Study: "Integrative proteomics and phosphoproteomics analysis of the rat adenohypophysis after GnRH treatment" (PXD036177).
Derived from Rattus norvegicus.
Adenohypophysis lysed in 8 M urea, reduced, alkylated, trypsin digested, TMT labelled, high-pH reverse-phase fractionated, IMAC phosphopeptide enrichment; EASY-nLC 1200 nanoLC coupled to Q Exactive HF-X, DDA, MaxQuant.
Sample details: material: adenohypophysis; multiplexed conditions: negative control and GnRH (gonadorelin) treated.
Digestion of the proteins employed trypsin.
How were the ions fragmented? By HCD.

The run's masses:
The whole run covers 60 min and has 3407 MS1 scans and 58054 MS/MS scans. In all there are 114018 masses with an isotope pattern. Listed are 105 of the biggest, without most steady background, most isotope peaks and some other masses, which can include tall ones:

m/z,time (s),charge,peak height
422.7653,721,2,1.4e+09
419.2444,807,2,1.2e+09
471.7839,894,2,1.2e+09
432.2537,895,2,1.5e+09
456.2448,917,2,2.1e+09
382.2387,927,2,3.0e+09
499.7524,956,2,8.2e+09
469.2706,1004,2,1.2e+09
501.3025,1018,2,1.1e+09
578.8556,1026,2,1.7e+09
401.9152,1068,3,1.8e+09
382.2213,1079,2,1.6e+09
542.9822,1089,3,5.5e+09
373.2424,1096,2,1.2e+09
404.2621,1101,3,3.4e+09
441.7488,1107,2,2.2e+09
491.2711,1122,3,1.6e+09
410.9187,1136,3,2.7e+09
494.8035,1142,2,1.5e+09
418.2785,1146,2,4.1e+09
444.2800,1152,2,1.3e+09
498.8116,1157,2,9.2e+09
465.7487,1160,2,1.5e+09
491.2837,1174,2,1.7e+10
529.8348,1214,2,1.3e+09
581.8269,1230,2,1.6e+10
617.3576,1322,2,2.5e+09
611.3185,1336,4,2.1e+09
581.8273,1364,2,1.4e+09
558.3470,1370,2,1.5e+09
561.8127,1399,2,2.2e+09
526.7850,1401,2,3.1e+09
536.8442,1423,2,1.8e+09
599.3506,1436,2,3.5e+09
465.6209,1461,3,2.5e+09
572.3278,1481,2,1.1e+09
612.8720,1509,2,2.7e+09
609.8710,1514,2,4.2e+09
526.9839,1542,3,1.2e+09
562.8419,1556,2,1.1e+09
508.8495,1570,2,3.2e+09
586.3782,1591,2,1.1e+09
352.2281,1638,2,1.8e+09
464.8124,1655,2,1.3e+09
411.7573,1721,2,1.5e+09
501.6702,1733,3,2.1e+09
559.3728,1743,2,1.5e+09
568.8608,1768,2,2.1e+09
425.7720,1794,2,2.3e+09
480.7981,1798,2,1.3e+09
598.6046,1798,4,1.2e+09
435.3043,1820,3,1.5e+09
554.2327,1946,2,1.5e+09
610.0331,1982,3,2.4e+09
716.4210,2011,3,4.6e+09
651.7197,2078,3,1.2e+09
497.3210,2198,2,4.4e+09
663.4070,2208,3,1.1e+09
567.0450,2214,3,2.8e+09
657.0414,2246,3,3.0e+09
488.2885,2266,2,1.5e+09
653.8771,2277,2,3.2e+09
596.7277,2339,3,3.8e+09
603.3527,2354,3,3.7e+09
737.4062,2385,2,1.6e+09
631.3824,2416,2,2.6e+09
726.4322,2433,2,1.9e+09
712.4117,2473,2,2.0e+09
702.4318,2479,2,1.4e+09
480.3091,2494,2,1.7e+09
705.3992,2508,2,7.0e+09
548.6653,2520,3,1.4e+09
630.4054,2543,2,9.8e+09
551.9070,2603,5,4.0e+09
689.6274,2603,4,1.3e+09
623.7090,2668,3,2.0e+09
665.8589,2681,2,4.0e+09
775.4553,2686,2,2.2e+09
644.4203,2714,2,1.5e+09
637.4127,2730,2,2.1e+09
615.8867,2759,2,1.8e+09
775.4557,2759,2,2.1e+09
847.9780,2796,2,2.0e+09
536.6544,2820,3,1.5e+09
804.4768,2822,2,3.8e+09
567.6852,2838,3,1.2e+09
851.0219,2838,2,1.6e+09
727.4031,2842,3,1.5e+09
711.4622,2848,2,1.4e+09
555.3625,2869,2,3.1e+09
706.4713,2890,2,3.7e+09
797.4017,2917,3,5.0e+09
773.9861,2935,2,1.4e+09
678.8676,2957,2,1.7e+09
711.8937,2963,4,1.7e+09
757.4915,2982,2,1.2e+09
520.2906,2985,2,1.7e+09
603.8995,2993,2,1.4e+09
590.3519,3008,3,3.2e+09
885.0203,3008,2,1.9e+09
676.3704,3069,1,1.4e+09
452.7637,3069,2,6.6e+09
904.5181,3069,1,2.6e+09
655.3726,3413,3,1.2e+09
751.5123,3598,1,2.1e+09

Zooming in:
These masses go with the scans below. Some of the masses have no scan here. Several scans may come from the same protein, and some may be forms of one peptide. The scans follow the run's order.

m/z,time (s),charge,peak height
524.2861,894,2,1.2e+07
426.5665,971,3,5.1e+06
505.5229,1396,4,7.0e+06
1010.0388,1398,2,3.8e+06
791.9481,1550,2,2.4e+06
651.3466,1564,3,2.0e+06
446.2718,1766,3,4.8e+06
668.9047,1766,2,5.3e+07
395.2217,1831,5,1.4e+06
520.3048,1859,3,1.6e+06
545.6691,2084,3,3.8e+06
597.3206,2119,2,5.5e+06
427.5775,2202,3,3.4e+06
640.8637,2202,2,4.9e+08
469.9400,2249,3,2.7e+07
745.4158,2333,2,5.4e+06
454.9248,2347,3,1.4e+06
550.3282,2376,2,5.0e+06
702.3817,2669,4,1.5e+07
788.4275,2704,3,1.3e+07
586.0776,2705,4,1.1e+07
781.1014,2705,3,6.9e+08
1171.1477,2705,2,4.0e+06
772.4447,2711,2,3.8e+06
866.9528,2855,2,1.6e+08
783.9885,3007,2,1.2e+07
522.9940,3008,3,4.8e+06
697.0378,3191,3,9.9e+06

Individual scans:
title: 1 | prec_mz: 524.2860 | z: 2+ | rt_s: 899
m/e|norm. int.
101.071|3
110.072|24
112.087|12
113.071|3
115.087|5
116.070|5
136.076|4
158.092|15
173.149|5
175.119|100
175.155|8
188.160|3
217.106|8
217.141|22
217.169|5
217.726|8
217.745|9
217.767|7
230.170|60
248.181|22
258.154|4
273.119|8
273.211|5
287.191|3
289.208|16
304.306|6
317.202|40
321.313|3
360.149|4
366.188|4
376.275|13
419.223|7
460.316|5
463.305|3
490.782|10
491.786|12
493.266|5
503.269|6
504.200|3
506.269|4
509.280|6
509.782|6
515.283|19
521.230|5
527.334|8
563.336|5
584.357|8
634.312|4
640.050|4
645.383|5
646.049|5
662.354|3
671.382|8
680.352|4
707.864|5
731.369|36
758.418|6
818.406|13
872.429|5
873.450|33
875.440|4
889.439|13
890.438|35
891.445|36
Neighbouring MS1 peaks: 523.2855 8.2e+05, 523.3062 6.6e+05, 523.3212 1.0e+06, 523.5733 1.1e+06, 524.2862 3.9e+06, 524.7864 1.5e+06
Assigned peaks: y1 (175.119); whole tag (230.170); b1 (317.202); y7 (731.369); b7 (873.450); prec-H2O²⁺ (515.283); a1 (289.208); y1-NH3 (158.092); immonium R-NH3 (112.087); y2-NH3 (273.119); b5 (671.382); b4 (584.357); b3 (527.334); b6 (758.418); y5 (521.230); y6 (634.312); y3-NH3 (360.149); y7²⁺ (366.188); y5-NH3 (504.200)
ID: [TMT6plex]-SPLGSSDR - very strong, 99%

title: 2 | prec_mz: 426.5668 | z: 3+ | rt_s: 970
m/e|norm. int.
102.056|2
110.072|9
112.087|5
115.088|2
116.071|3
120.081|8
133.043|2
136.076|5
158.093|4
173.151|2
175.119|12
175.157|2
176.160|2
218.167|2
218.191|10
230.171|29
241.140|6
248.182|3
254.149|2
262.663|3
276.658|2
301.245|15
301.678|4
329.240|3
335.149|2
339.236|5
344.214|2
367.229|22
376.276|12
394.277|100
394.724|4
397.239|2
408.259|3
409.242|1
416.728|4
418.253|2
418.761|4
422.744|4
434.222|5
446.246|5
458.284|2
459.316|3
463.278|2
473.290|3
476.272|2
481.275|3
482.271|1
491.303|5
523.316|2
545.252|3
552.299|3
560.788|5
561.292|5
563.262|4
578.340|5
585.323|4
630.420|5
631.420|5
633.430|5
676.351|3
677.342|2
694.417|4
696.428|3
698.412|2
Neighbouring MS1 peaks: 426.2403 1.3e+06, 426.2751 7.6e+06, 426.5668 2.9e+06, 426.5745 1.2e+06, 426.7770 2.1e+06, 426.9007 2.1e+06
Assigned peaks: whole tag (230.171); y1 (175.119); y3 (434.222); b2 (446.246); immonium R-NH3 (112.087); y4 (563.262); b5²⁺ (422.744); b3-NH3 (585.323); y6²⁺ (416.728); y1-NH3 (158.093); b3²⁺ (301.678); b7²⁺ (552.299); y5 (676.351); y4-H2O (545.252); b4-NH3 (698.412); immonium C(cam) (133.043); b6-H2O²⁺ (463.278); y2 (335.149); a2 (418.253); immonium E (102.056)
ID: [TMT6plex]-TDRLEVC[Carbamidomethyl]R - very strong, 99%

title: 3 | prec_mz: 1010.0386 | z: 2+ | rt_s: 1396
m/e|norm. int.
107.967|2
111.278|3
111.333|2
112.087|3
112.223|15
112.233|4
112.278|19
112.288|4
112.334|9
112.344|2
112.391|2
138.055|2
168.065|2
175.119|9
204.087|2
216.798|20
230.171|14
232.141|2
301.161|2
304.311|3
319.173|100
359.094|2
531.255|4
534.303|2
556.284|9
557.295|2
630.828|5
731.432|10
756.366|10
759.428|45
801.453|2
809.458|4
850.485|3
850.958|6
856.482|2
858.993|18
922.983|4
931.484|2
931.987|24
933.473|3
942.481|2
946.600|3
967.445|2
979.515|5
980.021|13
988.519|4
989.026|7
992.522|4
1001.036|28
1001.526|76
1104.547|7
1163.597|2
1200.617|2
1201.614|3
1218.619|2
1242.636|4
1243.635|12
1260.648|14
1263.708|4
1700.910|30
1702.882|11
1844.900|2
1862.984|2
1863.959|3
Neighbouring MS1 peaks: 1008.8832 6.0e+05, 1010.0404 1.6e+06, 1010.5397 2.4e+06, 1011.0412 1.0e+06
Assigned peaks: y3 (319.173); prec-NH3²⁺ (1001.526); b4 (759.428); b13 (1700.910); prec-H2O²⁺ (1001.036); y14²⁺ (858.993); y12 (1260.648); whole tag (230.171); a4 (731.432); y7 (756.366); y1 (175.119); b13²⁺ (850.958); y12²⁺ (630.828); y5 (531.255); y12-H2O (1242.636); b9 (1263.708); y13²⁺ (809.458); b15²⁺ (922.983); y14-NH3²⁺ (850.485); immonium R-NH3 (112.087); y3-H2O (301.161); b5 (856.482); y2 (232.141); y11 (1163.597)
ID: [Acetyl]-MEVK[TMT6plex]PPPGRPQPDSGR - very strong, 99%

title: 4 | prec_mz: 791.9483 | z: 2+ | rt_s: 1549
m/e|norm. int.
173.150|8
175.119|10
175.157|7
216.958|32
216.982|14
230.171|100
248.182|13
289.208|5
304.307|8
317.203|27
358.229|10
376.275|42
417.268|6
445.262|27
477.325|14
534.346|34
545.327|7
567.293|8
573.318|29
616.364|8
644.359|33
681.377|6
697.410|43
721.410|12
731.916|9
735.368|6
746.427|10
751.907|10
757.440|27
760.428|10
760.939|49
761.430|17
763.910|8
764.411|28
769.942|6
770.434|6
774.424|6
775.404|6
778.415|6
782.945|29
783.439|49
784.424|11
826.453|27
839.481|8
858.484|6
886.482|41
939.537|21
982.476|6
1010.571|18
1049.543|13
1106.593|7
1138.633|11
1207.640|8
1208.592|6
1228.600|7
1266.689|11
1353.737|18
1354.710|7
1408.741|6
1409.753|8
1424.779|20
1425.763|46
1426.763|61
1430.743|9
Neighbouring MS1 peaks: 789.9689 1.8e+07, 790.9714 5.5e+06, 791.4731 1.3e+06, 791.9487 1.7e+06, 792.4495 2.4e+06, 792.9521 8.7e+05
Assigned peaks: whole tag (230.171); prec-NH3²⁺ (783.439); y4 (697.410); y1 (376.275); b6 (886.482); y3 (534.346); b4 (644.359); b3 (573.318); prec-H2O²⁺ (782.945); b2 (445.262); b5 (757.440); b1 (317.203); y5 (826.453); y6 (939.537); y7 (1010.571); y2 (477.325); b7 (1049.543); y8 (1138.633); y9 (1266.689); a4 (616.364); a3 (545.327); a2 (417.268); a1 (289.208)
ID: [TMT6plex]-SQQALEYGTK[TMT6plex] - very strong, 99%

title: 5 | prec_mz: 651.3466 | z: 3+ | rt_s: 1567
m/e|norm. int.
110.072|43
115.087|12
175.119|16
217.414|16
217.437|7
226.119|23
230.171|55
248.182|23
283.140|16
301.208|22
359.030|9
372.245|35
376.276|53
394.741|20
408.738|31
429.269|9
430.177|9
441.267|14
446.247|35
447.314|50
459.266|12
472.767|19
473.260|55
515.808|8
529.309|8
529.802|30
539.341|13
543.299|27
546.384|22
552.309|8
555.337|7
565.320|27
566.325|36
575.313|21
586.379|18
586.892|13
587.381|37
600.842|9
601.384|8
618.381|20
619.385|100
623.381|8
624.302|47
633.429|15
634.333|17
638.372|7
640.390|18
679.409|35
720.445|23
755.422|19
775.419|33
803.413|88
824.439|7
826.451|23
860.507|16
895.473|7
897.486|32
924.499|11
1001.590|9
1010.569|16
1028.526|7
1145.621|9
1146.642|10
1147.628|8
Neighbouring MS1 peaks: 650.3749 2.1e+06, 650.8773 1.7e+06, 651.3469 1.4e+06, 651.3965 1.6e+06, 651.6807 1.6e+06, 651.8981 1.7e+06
Assigned peaks: b5 (803.413); whole tag (230.171); y1 (376.276); y2 (447.314); b2 (446.247); a5 (775.419); b3 (543.299); y5 (720.445); y3 (546.384); y9²⁺ (575.313); y7-CH4SO (860.507); int PQG (283.140); y7 (924.499); int PQGM[Oxidation] (430.177); b7 (1028.526)
ID: [TMT6plex]-SEPPYPQGM[Oxidation]SSVAK[TMT6plex] - very strong, 99%

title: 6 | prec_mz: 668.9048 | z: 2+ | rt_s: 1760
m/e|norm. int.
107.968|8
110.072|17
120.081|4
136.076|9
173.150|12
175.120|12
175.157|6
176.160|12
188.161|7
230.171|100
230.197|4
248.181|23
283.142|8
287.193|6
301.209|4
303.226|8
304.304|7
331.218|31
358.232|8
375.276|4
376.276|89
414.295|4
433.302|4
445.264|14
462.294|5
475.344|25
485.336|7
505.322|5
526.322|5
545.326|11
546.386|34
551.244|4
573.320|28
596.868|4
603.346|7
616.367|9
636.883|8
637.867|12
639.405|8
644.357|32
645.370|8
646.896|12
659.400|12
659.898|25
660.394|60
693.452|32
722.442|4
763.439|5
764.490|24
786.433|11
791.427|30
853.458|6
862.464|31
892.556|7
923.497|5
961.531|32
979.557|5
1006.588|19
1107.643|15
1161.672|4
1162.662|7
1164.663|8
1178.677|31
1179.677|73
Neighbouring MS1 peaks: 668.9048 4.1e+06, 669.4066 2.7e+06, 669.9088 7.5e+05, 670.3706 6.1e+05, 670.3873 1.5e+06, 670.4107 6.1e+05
Assigned peaks: whole tag (230.171); y1 (376.276); prec-NH3²⁺ (660.394); y3 (546.386); y4 (693.452); b4 (644.357); b7 (961.531); b6 (862.464); b1 (331.218); b5 (791.427); b3 (573.320); y2 (475.344); prec-H2O²⁺ (659.898); y5 (764.490); y7 (1006.588); b2 (445.264); a3 (545.326); a4 (616.367); a1 (303.226); immonium F (120.081)
ID: [TMT6plex]-TNQAFAVK[TMT6plex] - very strong, 99%

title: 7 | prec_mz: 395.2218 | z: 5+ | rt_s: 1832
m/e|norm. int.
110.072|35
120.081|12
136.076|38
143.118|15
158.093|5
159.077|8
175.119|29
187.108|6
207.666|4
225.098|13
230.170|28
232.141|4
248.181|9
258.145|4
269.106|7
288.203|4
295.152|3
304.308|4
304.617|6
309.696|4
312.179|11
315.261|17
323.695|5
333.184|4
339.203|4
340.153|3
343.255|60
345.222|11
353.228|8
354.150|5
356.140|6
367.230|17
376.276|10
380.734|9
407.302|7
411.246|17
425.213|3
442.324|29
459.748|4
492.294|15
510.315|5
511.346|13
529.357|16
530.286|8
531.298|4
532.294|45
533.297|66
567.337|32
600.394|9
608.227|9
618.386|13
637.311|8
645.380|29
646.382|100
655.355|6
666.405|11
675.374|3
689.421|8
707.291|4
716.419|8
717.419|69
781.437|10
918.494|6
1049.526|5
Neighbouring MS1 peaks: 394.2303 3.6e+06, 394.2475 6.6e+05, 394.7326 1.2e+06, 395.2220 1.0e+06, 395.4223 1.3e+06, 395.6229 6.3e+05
Assigned peaks: b1 (343.255); immonium H (110.072); y5 (567.337); y1 (175.119); b2 (442.324); whole tag (230.170); y3 (411.246); a1 (315.261); b3 (529.357); b3-H2O (511.346); y6 (666.405); y2 (312.179); y7 (781.437); b4 (600.394); y11²⁺ (637.311); y8 (918.494); int SHM (356.140); y1-NH3 (158.093); y4 (510.315); y9 (1049.526); y8²⁺ (459.748); int VSA (258.145); y2-NH3 (295.152); y11³⁺ (425.213)
ID: [TMT6plex]-LVSAVSHMHDVGVVHR - very strong, 99%

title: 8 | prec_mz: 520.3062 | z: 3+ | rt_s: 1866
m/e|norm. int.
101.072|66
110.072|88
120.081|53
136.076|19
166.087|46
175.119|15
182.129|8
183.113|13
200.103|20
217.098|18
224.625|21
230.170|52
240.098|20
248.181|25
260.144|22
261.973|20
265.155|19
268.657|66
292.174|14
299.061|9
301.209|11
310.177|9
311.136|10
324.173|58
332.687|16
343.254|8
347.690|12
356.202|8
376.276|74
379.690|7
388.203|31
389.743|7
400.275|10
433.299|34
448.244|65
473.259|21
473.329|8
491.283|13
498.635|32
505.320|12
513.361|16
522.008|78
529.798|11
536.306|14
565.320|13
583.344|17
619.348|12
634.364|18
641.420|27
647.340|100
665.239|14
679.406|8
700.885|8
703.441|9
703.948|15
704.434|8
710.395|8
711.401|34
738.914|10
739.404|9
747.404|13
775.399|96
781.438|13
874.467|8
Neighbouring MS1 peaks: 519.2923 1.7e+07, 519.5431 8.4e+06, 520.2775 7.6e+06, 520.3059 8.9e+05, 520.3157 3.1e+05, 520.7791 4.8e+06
Assigned peaks: immonium H (110.072); y1 (376.276); immonium Q (101.072); immonium F (120.081); whole tag (230.170); b4 (641.420); y3 (634.364); b3 (513.361); y4 (781.438); y2 (505.320); b1 (301.209); b2 (400.275); b5²⁺ (389.743)
ID: [TMT6plex]-AVIQHFQ[Deamidated]EK[TMT6plex] - strong, 95%

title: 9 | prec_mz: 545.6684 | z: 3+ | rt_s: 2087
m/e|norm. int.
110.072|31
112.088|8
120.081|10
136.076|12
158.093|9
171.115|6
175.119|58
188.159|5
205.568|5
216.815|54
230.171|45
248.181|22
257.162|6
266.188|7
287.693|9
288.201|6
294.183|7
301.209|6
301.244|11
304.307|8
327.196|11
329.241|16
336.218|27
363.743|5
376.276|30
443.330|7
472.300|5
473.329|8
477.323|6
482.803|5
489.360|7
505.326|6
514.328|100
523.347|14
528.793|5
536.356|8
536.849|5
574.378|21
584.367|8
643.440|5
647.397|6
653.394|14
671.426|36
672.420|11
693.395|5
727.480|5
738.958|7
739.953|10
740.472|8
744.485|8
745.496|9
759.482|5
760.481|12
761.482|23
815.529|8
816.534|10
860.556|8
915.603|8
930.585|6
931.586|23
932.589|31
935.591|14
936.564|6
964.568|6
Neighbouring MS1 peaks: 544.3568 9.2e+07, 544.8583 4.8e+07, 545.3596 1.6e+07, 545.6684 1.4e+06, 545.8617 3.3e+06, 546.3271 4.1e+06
Assigned peaks: whole tag (230.171); y4 (671.426); y1 (376.276); y4²⁺ (336.218); y3 (574.378); b5-H2O (653.394); y3²⁺ (287.693); b4 (584.367); b1 (301.209); y2 (477.323); b8 (964.568); y7²⁺ (482.803)
ID: [TMT6plex]-APSVSPPVPPTK[TMT6plex] - very strong, 99%

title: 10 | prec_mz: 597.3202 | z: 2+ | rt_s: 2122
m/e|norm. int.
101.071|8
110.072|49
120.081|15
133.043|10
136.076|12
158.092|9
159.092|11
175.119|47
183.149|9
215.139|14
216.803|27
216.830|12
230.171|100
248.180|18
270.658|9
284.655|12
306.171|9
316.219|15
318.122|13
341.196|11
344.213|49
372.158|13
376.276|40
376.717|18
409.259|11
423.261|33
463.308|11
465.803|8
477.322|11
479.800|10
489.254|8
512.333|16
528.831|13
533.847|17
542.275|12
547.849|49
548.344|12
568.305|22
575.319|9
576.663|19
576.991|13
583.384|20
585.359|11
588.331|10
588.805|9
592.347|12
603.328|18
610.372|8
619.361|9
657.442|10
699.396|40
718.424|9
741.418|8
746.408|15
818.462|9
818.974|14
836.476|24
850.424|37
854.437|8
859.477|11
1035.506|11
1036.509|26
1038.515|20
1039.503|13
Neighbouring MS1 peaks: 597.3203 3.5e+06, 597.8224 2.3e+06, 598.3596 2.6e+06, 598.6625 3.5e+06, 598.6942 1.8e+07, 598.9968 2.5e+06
Assigned peaks: whole tag (230.171); b1 (344.213); y1 (175.119); y7 (850.424); b2-H2O (423.261); a1 (316.219); immonium F (120.081); b5 (746.408); y2-NH3 (318.122); b6 (859.477); immonium C(cam) (133.043); b3 (588.331); prec-NH3²⁺ (588.805); y1-NH3 (158.092)
ID: [TMT6plex]-NPFTGLC[Carbamidomethyl]R - very strong, 98%

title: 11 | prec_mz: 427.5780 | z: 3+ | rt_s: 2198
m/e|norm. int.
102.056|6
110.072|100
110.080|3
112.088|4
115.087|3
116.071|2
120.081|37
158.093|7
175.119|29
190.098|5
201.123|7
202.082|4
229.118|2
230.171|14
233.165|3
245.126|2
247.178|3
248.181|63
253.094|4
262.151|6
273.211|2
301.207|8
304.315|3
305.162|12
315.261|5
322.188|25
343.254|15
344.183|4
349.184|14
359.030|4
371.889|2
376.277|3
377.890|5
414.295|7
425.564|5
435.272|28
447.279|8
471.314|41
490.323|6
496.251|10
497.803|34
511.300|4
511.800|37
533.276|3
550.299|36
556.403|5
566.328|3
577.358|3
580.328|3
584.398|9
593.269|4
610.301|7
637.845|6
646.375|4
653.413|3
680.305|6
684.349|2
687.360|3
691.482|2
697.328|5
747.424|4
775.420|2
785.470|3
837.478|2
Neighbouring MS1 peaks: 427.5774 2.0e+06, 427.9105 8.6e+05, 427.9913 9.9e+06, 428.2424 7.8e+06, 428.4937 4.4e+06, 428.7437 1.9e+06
Assigned peaks: b3 (471.314); immonium F (120.081); y1 (175.119); y3 (349.184); whole tag (230.171); y4 (496.251); b4 (584.398); b1 (301.207); y1-NH3 (158.093); b2 (414.295); y5 (610.301); y2 (262.151); y6-NH3 (680.305); y6 (697.328); a4 (556.403); y5-NH3 (593.269); immonium R-NH3 (112.088); b5-H2O (653.413); b6 (785.470); a1 (273.211); y2-NH3 (245.126)
ID: [TMT6plex]-ALGLSNFSSR - very strong, 99%

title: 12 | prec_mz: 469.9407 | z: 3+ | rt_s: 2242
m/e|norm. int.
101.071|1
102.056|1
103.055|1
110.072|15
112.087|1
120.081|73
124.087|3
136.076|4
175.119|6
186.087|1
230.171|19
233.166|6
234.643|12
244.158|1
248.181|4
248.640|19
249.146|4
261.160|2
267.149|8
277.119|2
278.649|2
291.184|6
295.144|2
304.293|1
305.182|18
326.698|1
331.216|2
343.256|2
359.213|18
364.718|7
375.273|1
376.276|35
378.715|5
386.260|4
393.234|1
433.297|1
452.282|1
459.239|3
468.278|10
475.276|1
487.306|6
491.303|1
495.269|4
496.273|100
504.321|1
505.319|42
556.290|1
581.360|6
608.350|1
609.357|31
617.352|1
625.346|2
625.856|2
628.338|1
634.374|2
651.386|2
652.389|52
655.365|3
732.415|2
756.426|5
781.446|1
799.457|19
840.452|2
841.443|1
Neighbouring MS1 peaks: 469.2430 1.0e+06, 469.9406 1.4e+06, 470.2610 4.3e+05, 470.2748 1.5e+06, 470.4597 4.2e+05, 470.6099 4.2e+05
Assigned peaks: b2 (496.273); immonium F (120.081); y3 (652.389); y2 (505.319); y1 (376.276); b3 (609.357); whole tag (230.171); b2²⁺ (248.640); y4 (799.457); b3²⁺ (305.182); b1 (359.213); immonium H (110.072); a2 (468.278); int FF-CO (267.149); y2-H2O (487.306); a3 (581.360); int LF-CO (233.166); b4²⁺ (378.715); b4 (756.426); int FF (295.144); a1 (331.216); int LF (261.160); y3-H2O (634.374); int FE (277.119); immonium E (102.056); y3²⁺ (326.698); y2-H2O²⁺ (244.158); y4-H2O (781.446)
ID: [TMT6plex]-EHLFFEK[TMT6plex] - very strong, 99%

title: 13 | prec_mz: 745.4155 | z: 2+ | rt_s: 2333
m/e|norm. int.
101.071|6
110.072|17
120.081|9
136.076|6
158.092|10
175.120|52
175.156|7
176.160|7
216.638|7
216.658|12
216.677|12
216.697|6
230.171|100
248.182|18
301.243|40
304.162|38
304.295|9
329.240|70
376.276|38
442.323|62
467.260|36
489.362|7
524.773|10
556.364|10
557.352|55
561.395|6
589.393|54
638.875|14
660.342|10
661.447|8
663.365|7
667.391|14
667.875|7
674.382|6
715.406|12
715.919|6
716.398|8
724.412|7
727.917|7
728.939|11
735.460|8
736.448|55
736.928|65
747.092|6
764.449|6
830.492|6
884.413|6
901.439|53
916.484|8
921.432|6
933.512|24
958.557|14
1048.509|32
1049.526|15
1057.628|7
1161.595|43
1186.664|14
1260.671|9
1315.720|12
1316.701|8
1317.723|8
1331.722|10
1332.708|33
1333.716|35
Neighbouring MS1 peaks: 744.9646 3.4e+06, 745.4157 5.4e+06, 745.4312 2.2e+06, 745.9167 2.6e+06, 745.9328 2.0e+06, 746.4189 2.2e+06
Assigned peaks: whole tag (230.171); b1 (329.240); b2 (442.323); b3 (589.393); y8 (901.439); y1 (175.120); y10 (1161.595); a1 (301.243); y2 (304.162); y9 (1048.509); b7 (958.557); b9 (1186.664); b10 (1315.720); y1-NH3 (158.092); immonium F (120.081); b8 (1057.628); b6 (830.492); y8-NH3 (884.413); a3 (561.395); immonium Q (101.071)
ID: [TMT6plex]-VLFPSGQVEER - very strong, 99%

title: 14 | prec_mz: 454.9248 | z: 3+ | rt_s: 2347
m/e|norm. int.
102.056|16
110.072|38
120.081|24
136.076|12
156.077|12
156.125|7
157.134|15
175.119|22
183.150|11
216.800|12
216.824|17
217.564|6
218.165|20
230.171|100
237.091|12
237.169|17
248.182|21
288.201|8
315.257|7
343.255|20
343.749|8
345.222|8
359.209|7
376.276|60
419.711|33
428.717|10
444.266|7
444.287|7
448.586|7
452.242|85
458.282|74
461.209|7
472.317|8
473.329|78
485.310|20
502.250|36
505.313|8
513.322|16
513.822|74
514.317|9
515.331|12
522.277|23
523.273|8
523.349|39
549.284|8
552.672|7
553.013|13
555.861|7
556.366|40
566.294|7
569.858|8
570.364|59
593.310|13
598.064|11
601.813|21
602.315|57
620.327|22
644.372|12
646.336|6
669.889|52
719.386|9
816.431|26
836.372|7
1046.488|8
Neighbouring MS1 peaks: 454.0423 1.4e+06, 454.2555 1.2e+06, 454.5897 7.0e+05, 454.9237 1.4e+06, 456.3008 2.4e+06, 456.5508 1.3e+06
Assigned peaks: whole tag (230.171); b4-H2O (602.315); immonium F (120.081); y1 (175.119); b4 (620.327); immonium E (102.056); y6 (644.372); y5 (515.331); b5 (719.386); y3 (345.222); b3 (549.284); y4 (444.287)
ID: [TMT6plex]-FDGAVEAVAVR - strong, 90%

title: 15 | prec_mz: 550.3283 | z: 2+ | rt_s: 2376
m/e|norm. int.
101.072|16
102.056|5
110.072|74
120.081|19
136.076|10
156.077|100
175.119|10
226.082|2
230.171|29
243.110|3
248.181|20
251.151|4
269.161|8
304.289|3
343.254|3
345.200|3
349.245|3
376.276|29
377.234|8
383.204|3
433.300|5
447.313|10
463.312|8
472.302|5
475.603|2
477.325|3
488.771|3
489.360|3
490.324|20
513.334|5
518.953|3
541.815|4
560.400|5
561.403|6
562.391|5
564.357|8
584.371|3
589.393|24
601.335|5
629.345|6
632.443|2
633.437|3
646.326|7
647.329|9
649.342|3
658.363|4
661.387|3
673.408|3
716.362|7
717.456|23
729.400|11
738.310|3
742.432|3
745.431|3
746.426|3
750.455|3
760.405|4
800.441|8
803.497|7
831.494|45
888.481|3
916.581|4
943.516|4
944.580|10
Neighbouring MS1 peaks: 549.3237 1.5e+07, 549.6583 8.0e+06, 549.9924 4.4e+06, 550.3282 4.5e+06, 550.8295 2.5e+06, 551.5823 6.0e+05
Assigned peaks: y1 (156.077); immonium H (110.072); b5 (831.494); whole tag (230.171); b3 (589.393); b4 (717.456); b2 (490.324); immonium F (120.081); immonium Q (101.072); b6 (944.580); y2 (269.161); a5 (803.497); a3 (561.403); a6 (916.581); y2-H2O (251.151); prec-NH3²⁺ (541.815); y3 (383.204); a1 (349.245); int QN (243.110)
ID: [TMT6plex]-FLVQNIH - very strong, 98%

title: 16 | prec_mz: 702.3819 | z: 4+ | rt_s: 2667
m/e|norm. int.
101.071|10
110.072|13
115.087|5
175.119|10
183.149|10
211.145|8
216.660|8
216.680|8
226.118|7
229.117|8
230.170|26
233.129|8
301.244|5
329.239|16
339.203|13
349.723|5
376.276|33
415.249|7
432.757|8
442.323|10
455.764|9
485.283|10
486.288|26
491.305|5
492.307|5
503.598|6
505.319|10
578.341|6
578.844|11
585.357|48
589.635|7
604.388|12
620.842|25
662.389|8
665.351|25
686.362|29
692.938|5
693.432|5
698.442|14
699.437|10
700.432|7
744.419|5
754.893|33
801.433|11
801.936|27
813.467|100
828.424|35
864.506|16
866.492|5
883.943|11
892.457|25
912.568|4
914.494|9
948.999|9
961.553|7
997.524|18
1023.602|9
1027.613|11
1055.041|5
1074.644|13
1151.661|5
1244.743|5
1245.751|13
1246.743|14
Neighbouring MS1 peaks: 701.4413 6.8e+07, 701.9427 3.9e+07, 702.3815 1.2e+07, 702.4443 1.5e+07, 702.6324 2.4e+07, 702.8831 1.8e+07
Assigned peaks: b6 (813.467); b4 (585.357); y15²⁺ (828.424); y14²⁺ (754.893); y13²⁺ (686.362); whole tag (230.170); b3 (486.288); y16²⁺ (892.457); y12²⁺ (620.842); b16³⁺ (665.351); b16²⁺ (997.524); b5 (698.442); int PLQ (339.203); immonium H (110.072); y16-NH3²⁺ (883.943); int PL-CO (183.149); y9²⁺ (485.283); immonium Q (101.071); y1 (175.119); b8 (1023.602); y17²⁺ (948.999); int ID (229.117); int PL (211.145); b2 (415.249); y14³⁺ (503.598); b9 (1151.661); y19²⁺ (1055.041)
ID: [TMT6plex]-NAAVIDPLQFHMGVDRPGVTNVAR - very strong, 99%

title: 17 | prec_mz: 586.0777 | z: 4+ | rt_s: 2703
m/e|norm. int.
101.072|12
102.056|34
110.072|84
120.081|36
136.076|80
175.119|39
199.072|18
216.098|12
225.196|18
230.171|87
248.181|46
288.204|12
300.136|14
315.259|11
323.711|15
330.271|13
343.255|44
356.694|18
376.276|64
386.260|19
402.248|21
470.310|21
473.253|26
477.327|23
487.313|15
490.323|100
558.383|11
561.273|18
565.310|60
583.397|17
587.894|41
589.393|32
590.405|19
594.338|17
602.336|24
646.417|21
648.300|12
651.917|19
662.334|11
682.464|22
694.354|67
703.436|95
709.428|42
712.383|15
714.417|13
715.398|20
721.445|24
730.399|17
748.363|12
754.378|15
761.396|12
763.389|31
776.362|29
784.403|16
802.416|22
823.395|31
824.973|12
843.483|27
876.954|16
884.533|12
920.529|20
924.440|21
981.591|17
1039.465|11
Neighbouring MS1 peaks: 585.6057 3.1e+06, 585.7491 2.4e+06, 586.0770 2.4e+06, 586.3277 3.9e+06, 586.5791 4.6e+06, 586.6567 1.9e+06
Assigned peaks: b2 (490.323); b5 (703.436); whole tag (230.171); immonium Y (136.076); y5 (694.354); y4 (565.310); b1 (343.255); b9²⁺ (709.428); y1 (175.119); immonium F (120.081); immonium E (102.056); b3 (589.393); y6 (823.395); y10²⁺ (763.389); int K[TMT6plex]ED (602.336); y7 (924.440); b4 (646.417); y3 (402.248); b8²⁺ (651.917); y13²⁺ (876.954); y10-H2O²⁺ (754.378); y2 (288.204); y8 (1039.465); a1 (315.259)
ID: [TMT6plex]-IFVGGIK[TMT6plex]EDTEEYNLR - very strong, 99%

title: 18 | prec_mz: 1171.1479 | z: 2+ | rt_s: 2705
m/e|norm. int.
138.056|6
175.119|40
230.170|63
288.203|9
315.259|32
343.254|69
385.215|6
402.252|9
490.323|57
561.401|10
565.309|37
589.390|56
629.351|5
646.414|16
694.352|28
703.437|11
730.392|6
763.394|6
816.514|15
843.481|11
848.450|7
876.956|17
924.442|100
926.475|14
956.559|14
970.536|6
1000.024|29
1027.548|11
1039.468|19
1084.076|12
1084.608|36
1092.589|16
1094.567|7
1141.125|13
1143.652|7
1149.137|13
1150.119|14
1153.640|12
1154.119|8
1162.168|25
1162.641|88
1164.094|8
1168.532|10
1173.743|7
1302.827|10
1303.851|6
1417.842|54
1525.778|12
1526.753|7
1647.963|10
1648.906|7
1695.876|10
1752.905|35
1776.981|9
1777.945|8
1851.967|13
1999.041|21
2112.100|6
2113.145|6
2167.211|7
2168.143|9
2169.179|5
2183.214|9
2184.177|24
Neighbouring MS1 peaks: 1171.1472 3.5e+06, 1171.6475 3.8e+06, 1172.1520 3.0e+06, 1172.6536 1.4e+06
The same neutral mass as scan 17, in a different charge state and at about the same time. Shared peaks include scan 17's y2, y3, y4, y5, y7, y8, y10²⁺ and y13²⁺.
Assigned peaks: y7 (924.442); prec-NH3²⁺ (1162.641); b1 (343.254); whole tag (230.170); b2 (490.323); b3 (589.390); b9 (1417.842); y1 (175.119); y4 (565.309); y13 (1752.905); a1 (315.259); y15²⁺ (1000.024); y5 (694.352); y15 (1999.041); y8 (1039.468); y13²⁺ (876.956); b4 (646.414); b6 (816.514); y14²⁺ (926.475); y14 (1851.967); y10 (1525.778); b15²⁺ (1084.076); b5 (703.437); b14²⁺ (1027.548); b8 (1302.827); b11 (1647.963); a3 (561.401); y12 (1695.876); y9 (1168.532); b12 (1776.981); y2 (288.203); y3 (402.252); b15 (2167.211); y12²⁺ (848.450); y10²⁺ (763.394); y3-NH3 (385.215); b13²⁺ (970.536)
ID: [TMT6plex]-IFVGGIK[TMT6plex]EDTEEYNLR - very strong, 99%

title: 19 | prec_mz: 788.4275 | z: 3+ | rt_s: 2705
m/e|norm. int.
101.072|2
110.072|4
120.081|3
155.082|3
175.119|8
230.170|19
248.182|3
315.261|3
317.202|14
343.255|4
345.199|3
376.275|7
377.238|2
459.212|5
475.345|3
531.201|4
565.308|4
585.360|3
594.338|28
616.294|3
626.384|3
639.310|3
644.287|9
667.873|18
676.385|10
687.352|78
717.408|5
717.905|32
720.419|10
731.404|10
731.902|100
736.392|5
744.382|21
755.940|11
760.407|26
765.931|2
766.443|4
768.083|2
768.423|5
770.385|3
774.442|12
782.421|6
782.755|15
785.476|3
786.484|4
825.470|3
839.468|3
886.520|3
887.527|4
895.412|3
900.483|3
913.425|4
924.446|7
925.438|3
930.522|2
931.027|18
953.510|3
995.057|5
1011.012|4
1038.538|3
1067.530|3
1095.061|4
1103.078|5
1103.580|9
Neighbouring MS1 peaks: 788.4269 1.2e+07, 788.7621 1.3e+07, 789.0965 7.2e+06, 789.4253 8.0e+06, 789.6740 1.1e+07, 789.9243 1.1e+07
Assigned peaks: whole tag (230.170); prec-NH3³⁺ (782.755); b9²⁺ (720.419); y1 (175.119); y7 (924.446); prec-H2O³⁺ (782.421); b1 (343.255); y15²⁺ (1011.012); y4 (565.308); b14²⁺ (1038.538); a1 (315.261); immonium F (120.081)
ID: [TMT6plex]-IFVGGIK[TMT6plex]EDTEEYNLR and a sodium ion in place of a proton (+21.982 Da), position not fixed by the fragments - weak, 40%

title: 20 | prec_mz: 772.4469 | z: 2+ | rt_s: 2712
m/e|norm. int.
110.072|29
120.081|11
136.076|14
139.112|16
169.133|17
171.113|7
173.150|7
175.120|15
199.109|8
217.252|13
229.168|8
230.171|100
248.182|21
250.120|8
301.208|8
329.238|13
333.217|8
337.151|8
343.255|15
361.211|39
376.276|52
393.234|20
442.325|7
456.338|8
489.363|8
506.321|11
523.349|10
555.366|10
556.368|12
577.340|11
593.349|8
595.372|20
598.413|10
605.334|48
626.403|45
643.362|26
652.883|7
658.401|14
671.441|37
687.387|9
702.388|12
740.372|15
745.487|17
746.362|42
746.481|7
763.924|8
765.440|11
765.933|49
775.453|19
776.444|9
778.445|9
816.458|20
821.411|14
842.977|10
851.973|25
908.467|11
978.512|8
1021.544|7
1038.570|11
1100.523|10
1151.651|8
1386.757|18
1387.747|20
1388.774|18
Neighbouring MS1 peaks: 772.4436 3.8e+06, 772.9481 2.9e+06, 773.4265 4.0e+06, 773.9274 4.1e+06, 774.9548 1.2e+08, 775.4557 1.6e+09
Assigned peaks: whole tag (230.171); y1 (376.276); b1 (393.234); immonium Y (136.076); immonium F (120.081); y7 (1038.570); b2 (506.321); b6 (908.467); y2 (523.349); y8 (1151.651); b3 (593.349); prec-NH3²⁺ (763.924); b7 (1021.544)
ID: [TMT6plex]-YLSGEEIFK[TMT6plex] - very strong, 99%

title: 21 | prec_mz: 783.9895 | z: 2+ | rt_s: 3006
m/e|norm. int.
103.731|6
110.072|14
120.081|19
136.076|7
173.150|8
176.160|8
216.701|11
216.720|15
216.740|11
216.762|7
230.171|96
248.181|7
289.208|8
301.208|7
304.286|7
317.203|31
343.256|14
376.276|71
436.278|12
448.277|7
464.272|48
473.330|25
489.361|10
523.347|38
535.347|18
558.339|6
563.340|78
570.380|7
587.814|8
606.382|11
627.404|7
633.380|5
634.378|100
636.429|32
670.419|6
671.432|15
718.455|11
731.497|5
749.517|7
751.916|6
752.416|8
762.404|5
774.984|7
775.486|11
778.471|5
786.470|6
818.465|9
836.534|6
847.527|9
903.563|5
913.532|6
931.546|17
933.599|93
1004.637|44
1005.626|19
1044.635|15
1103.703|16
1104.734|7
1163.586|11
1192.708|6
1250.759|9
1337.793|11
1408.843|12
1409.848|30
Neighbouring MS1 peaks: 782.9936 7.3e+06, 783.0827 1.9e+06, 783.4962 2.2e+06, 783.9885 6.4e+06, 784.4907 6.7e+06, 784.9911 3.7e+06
Assigned peaks: b4 (634.378); whole tag (230.171); y6 (933.599); b3 (563.340); y1 (376.276); b2 (464.272); y7 (1004.637); y2 (523.347); y3 (636.429); b1 (317.203); immonium F (120.081); a3 (535.347); b7 (931.546); y8 (1103.703); b8 (1044.635); a2 (436.278); a4 (606.382); prec-H2O²⁺ 13C (775.486); b6 (818.465); a1 (289.208); y4 (749.517); prec-H2O²⁺ (774.984); b7-H2O (913.532)
ID: [TMT6plex]-SFVAPSILFK[TMT6plex] - very strong, 99%

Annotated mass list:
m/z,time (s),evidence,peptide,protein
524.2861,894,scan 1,[TMT6plex]-SPLGSSDR,Akr1a1
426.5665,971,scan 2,[TMT6plex]-TDRLEVC[Carbamidomethyl]R,Mbnl1
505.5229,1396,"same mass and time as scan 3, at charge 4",[Acetyl]-MEVK[TMT6plex]PPPGRPQPDSGR,Hnrnpa3
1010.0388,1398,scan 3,[Acetyl]-MEVK[TMT6plex]PPPGRPQPDSGR,Hnrnpa3
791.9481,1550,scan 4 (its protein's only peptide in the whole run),[TMT6plex]-SQQALEYGTK[TMT6plex],Suclg1 (rests on one peptide)
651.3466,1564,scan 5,[TMT6plex]-SEPPYPQGM[Oxidation]SSVAK[TMT6plex],Rps6ka5
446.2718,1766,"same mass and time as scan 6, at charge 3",[TMT6plex]-TNQAFAVK[TMT6plex],Rps6ka5
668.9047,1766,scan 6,[TMT6plex]-TNQAFAVK[TMT6plex],Rps6ka5
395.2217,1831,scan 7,[TMT6plex]-LVSAVSHMHDVGVVHR,Rps6ka5
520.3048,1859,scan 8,[TMT6plex]-AVIQHFQ[Deamidated]EK[TMT6plex],App
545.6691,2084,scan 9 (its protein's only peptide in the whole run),[TMT6plex]-APSVSPPVPPTK[TMT6plex],Wipf3 (rests on one peptide)
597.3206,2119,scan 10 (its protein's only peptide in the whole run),[TMT6plex]-NPFTGLC[Carbamidomethyl]R,Daglb (rests on one peptide)
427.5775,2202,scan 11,[TMT6plex]-ALGLSNFSSR,Akr1a1
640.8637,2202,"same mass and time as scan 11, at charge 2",[TMT6plex]-ALGLSNFSSR,Akr1a1
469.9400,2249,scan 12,[TMT6plex]-EHLFFEK[TMT6plex],Rps6ka5
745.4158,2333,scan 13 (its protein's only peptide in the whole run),[TMT6plex]-VLFPSGQVEER,Mrm3 (rests on one peptide)
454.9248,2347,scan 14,[TMT6plex]-FDGAVEAVAVR,Man1a2
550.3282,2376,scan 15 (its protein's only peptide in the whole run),[TMT6plex]-FLVQNIH,Brix1 (rests on one peptide)
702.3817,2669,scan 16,[TMT6plex]-NAAVIDPLQFHMGVDRPGVTNVAR,Rps6ka5
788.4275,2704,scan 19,[TMT6plex]-IFVGGIK[TMT6plex]EDTEEYNLR with a sodium ion in place of a proton (+21.982 Da) (unlocalised) (only a guess),"Hnrnpa3, if the peptide is right"
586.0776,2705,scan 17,[TMT6plex]-IFVGGIK[TMT6plex]EDTEEYNLR,Hnrnpa3
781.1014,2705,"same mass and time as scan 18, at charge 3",[TMT6plex]-IFVGGIK[TMT6plex]EDTEEYNLR,Hnrnpa3
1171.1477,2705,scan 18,[TMT6plex]-IFVGGIK[TMT6plex]EDTEEYNLR,Hnrnpa3
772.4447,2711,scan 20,[TMT6plex]-YLSGEEIFK[TMT6plex],Man1a2
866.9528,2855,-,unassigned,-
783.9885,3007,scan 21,[TMT6plex]-SFVAPSILFK[TMT6plex],Rps6ka5
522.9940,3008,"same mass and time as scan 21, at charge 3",[TMT6plex]-SFVAPSILFK[TMT6plex],Rps6ka5
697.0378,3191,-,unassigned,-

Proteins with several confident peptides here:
- Scans 1 and 11: 2 peptides of Aldo-keto reductase family 1 member A1 (Akr1a1, P51635). These scans cover residues 158-167 and 211-218 of its 325 residues.
- Scans 3, 17 and 18: 2 peptides of Heterogeneous nuclear ribonucleoprotein A3 (Hnrnpa3, Q6URK4). These scans cover residues 1-16 and 128-143 of its 379 residues. Scan 19 may belong here too.
- Scans 5, 6, 7, 12, 16 and 21: 6 peptides of Ribosomal protein S6 kinase (Rps6ka5, D3ZY17). These scans cover residues 302-315, 342-348, 404-413, 415-438, 476-483 and 556-571 of its 827 residues.
- Scans 14 and 20: 2 peptides of alpha-1,2-Mannosidase (Man1a2, D3ZR49). These scans cover residues 280-288 and 512-522 of its 641 residues.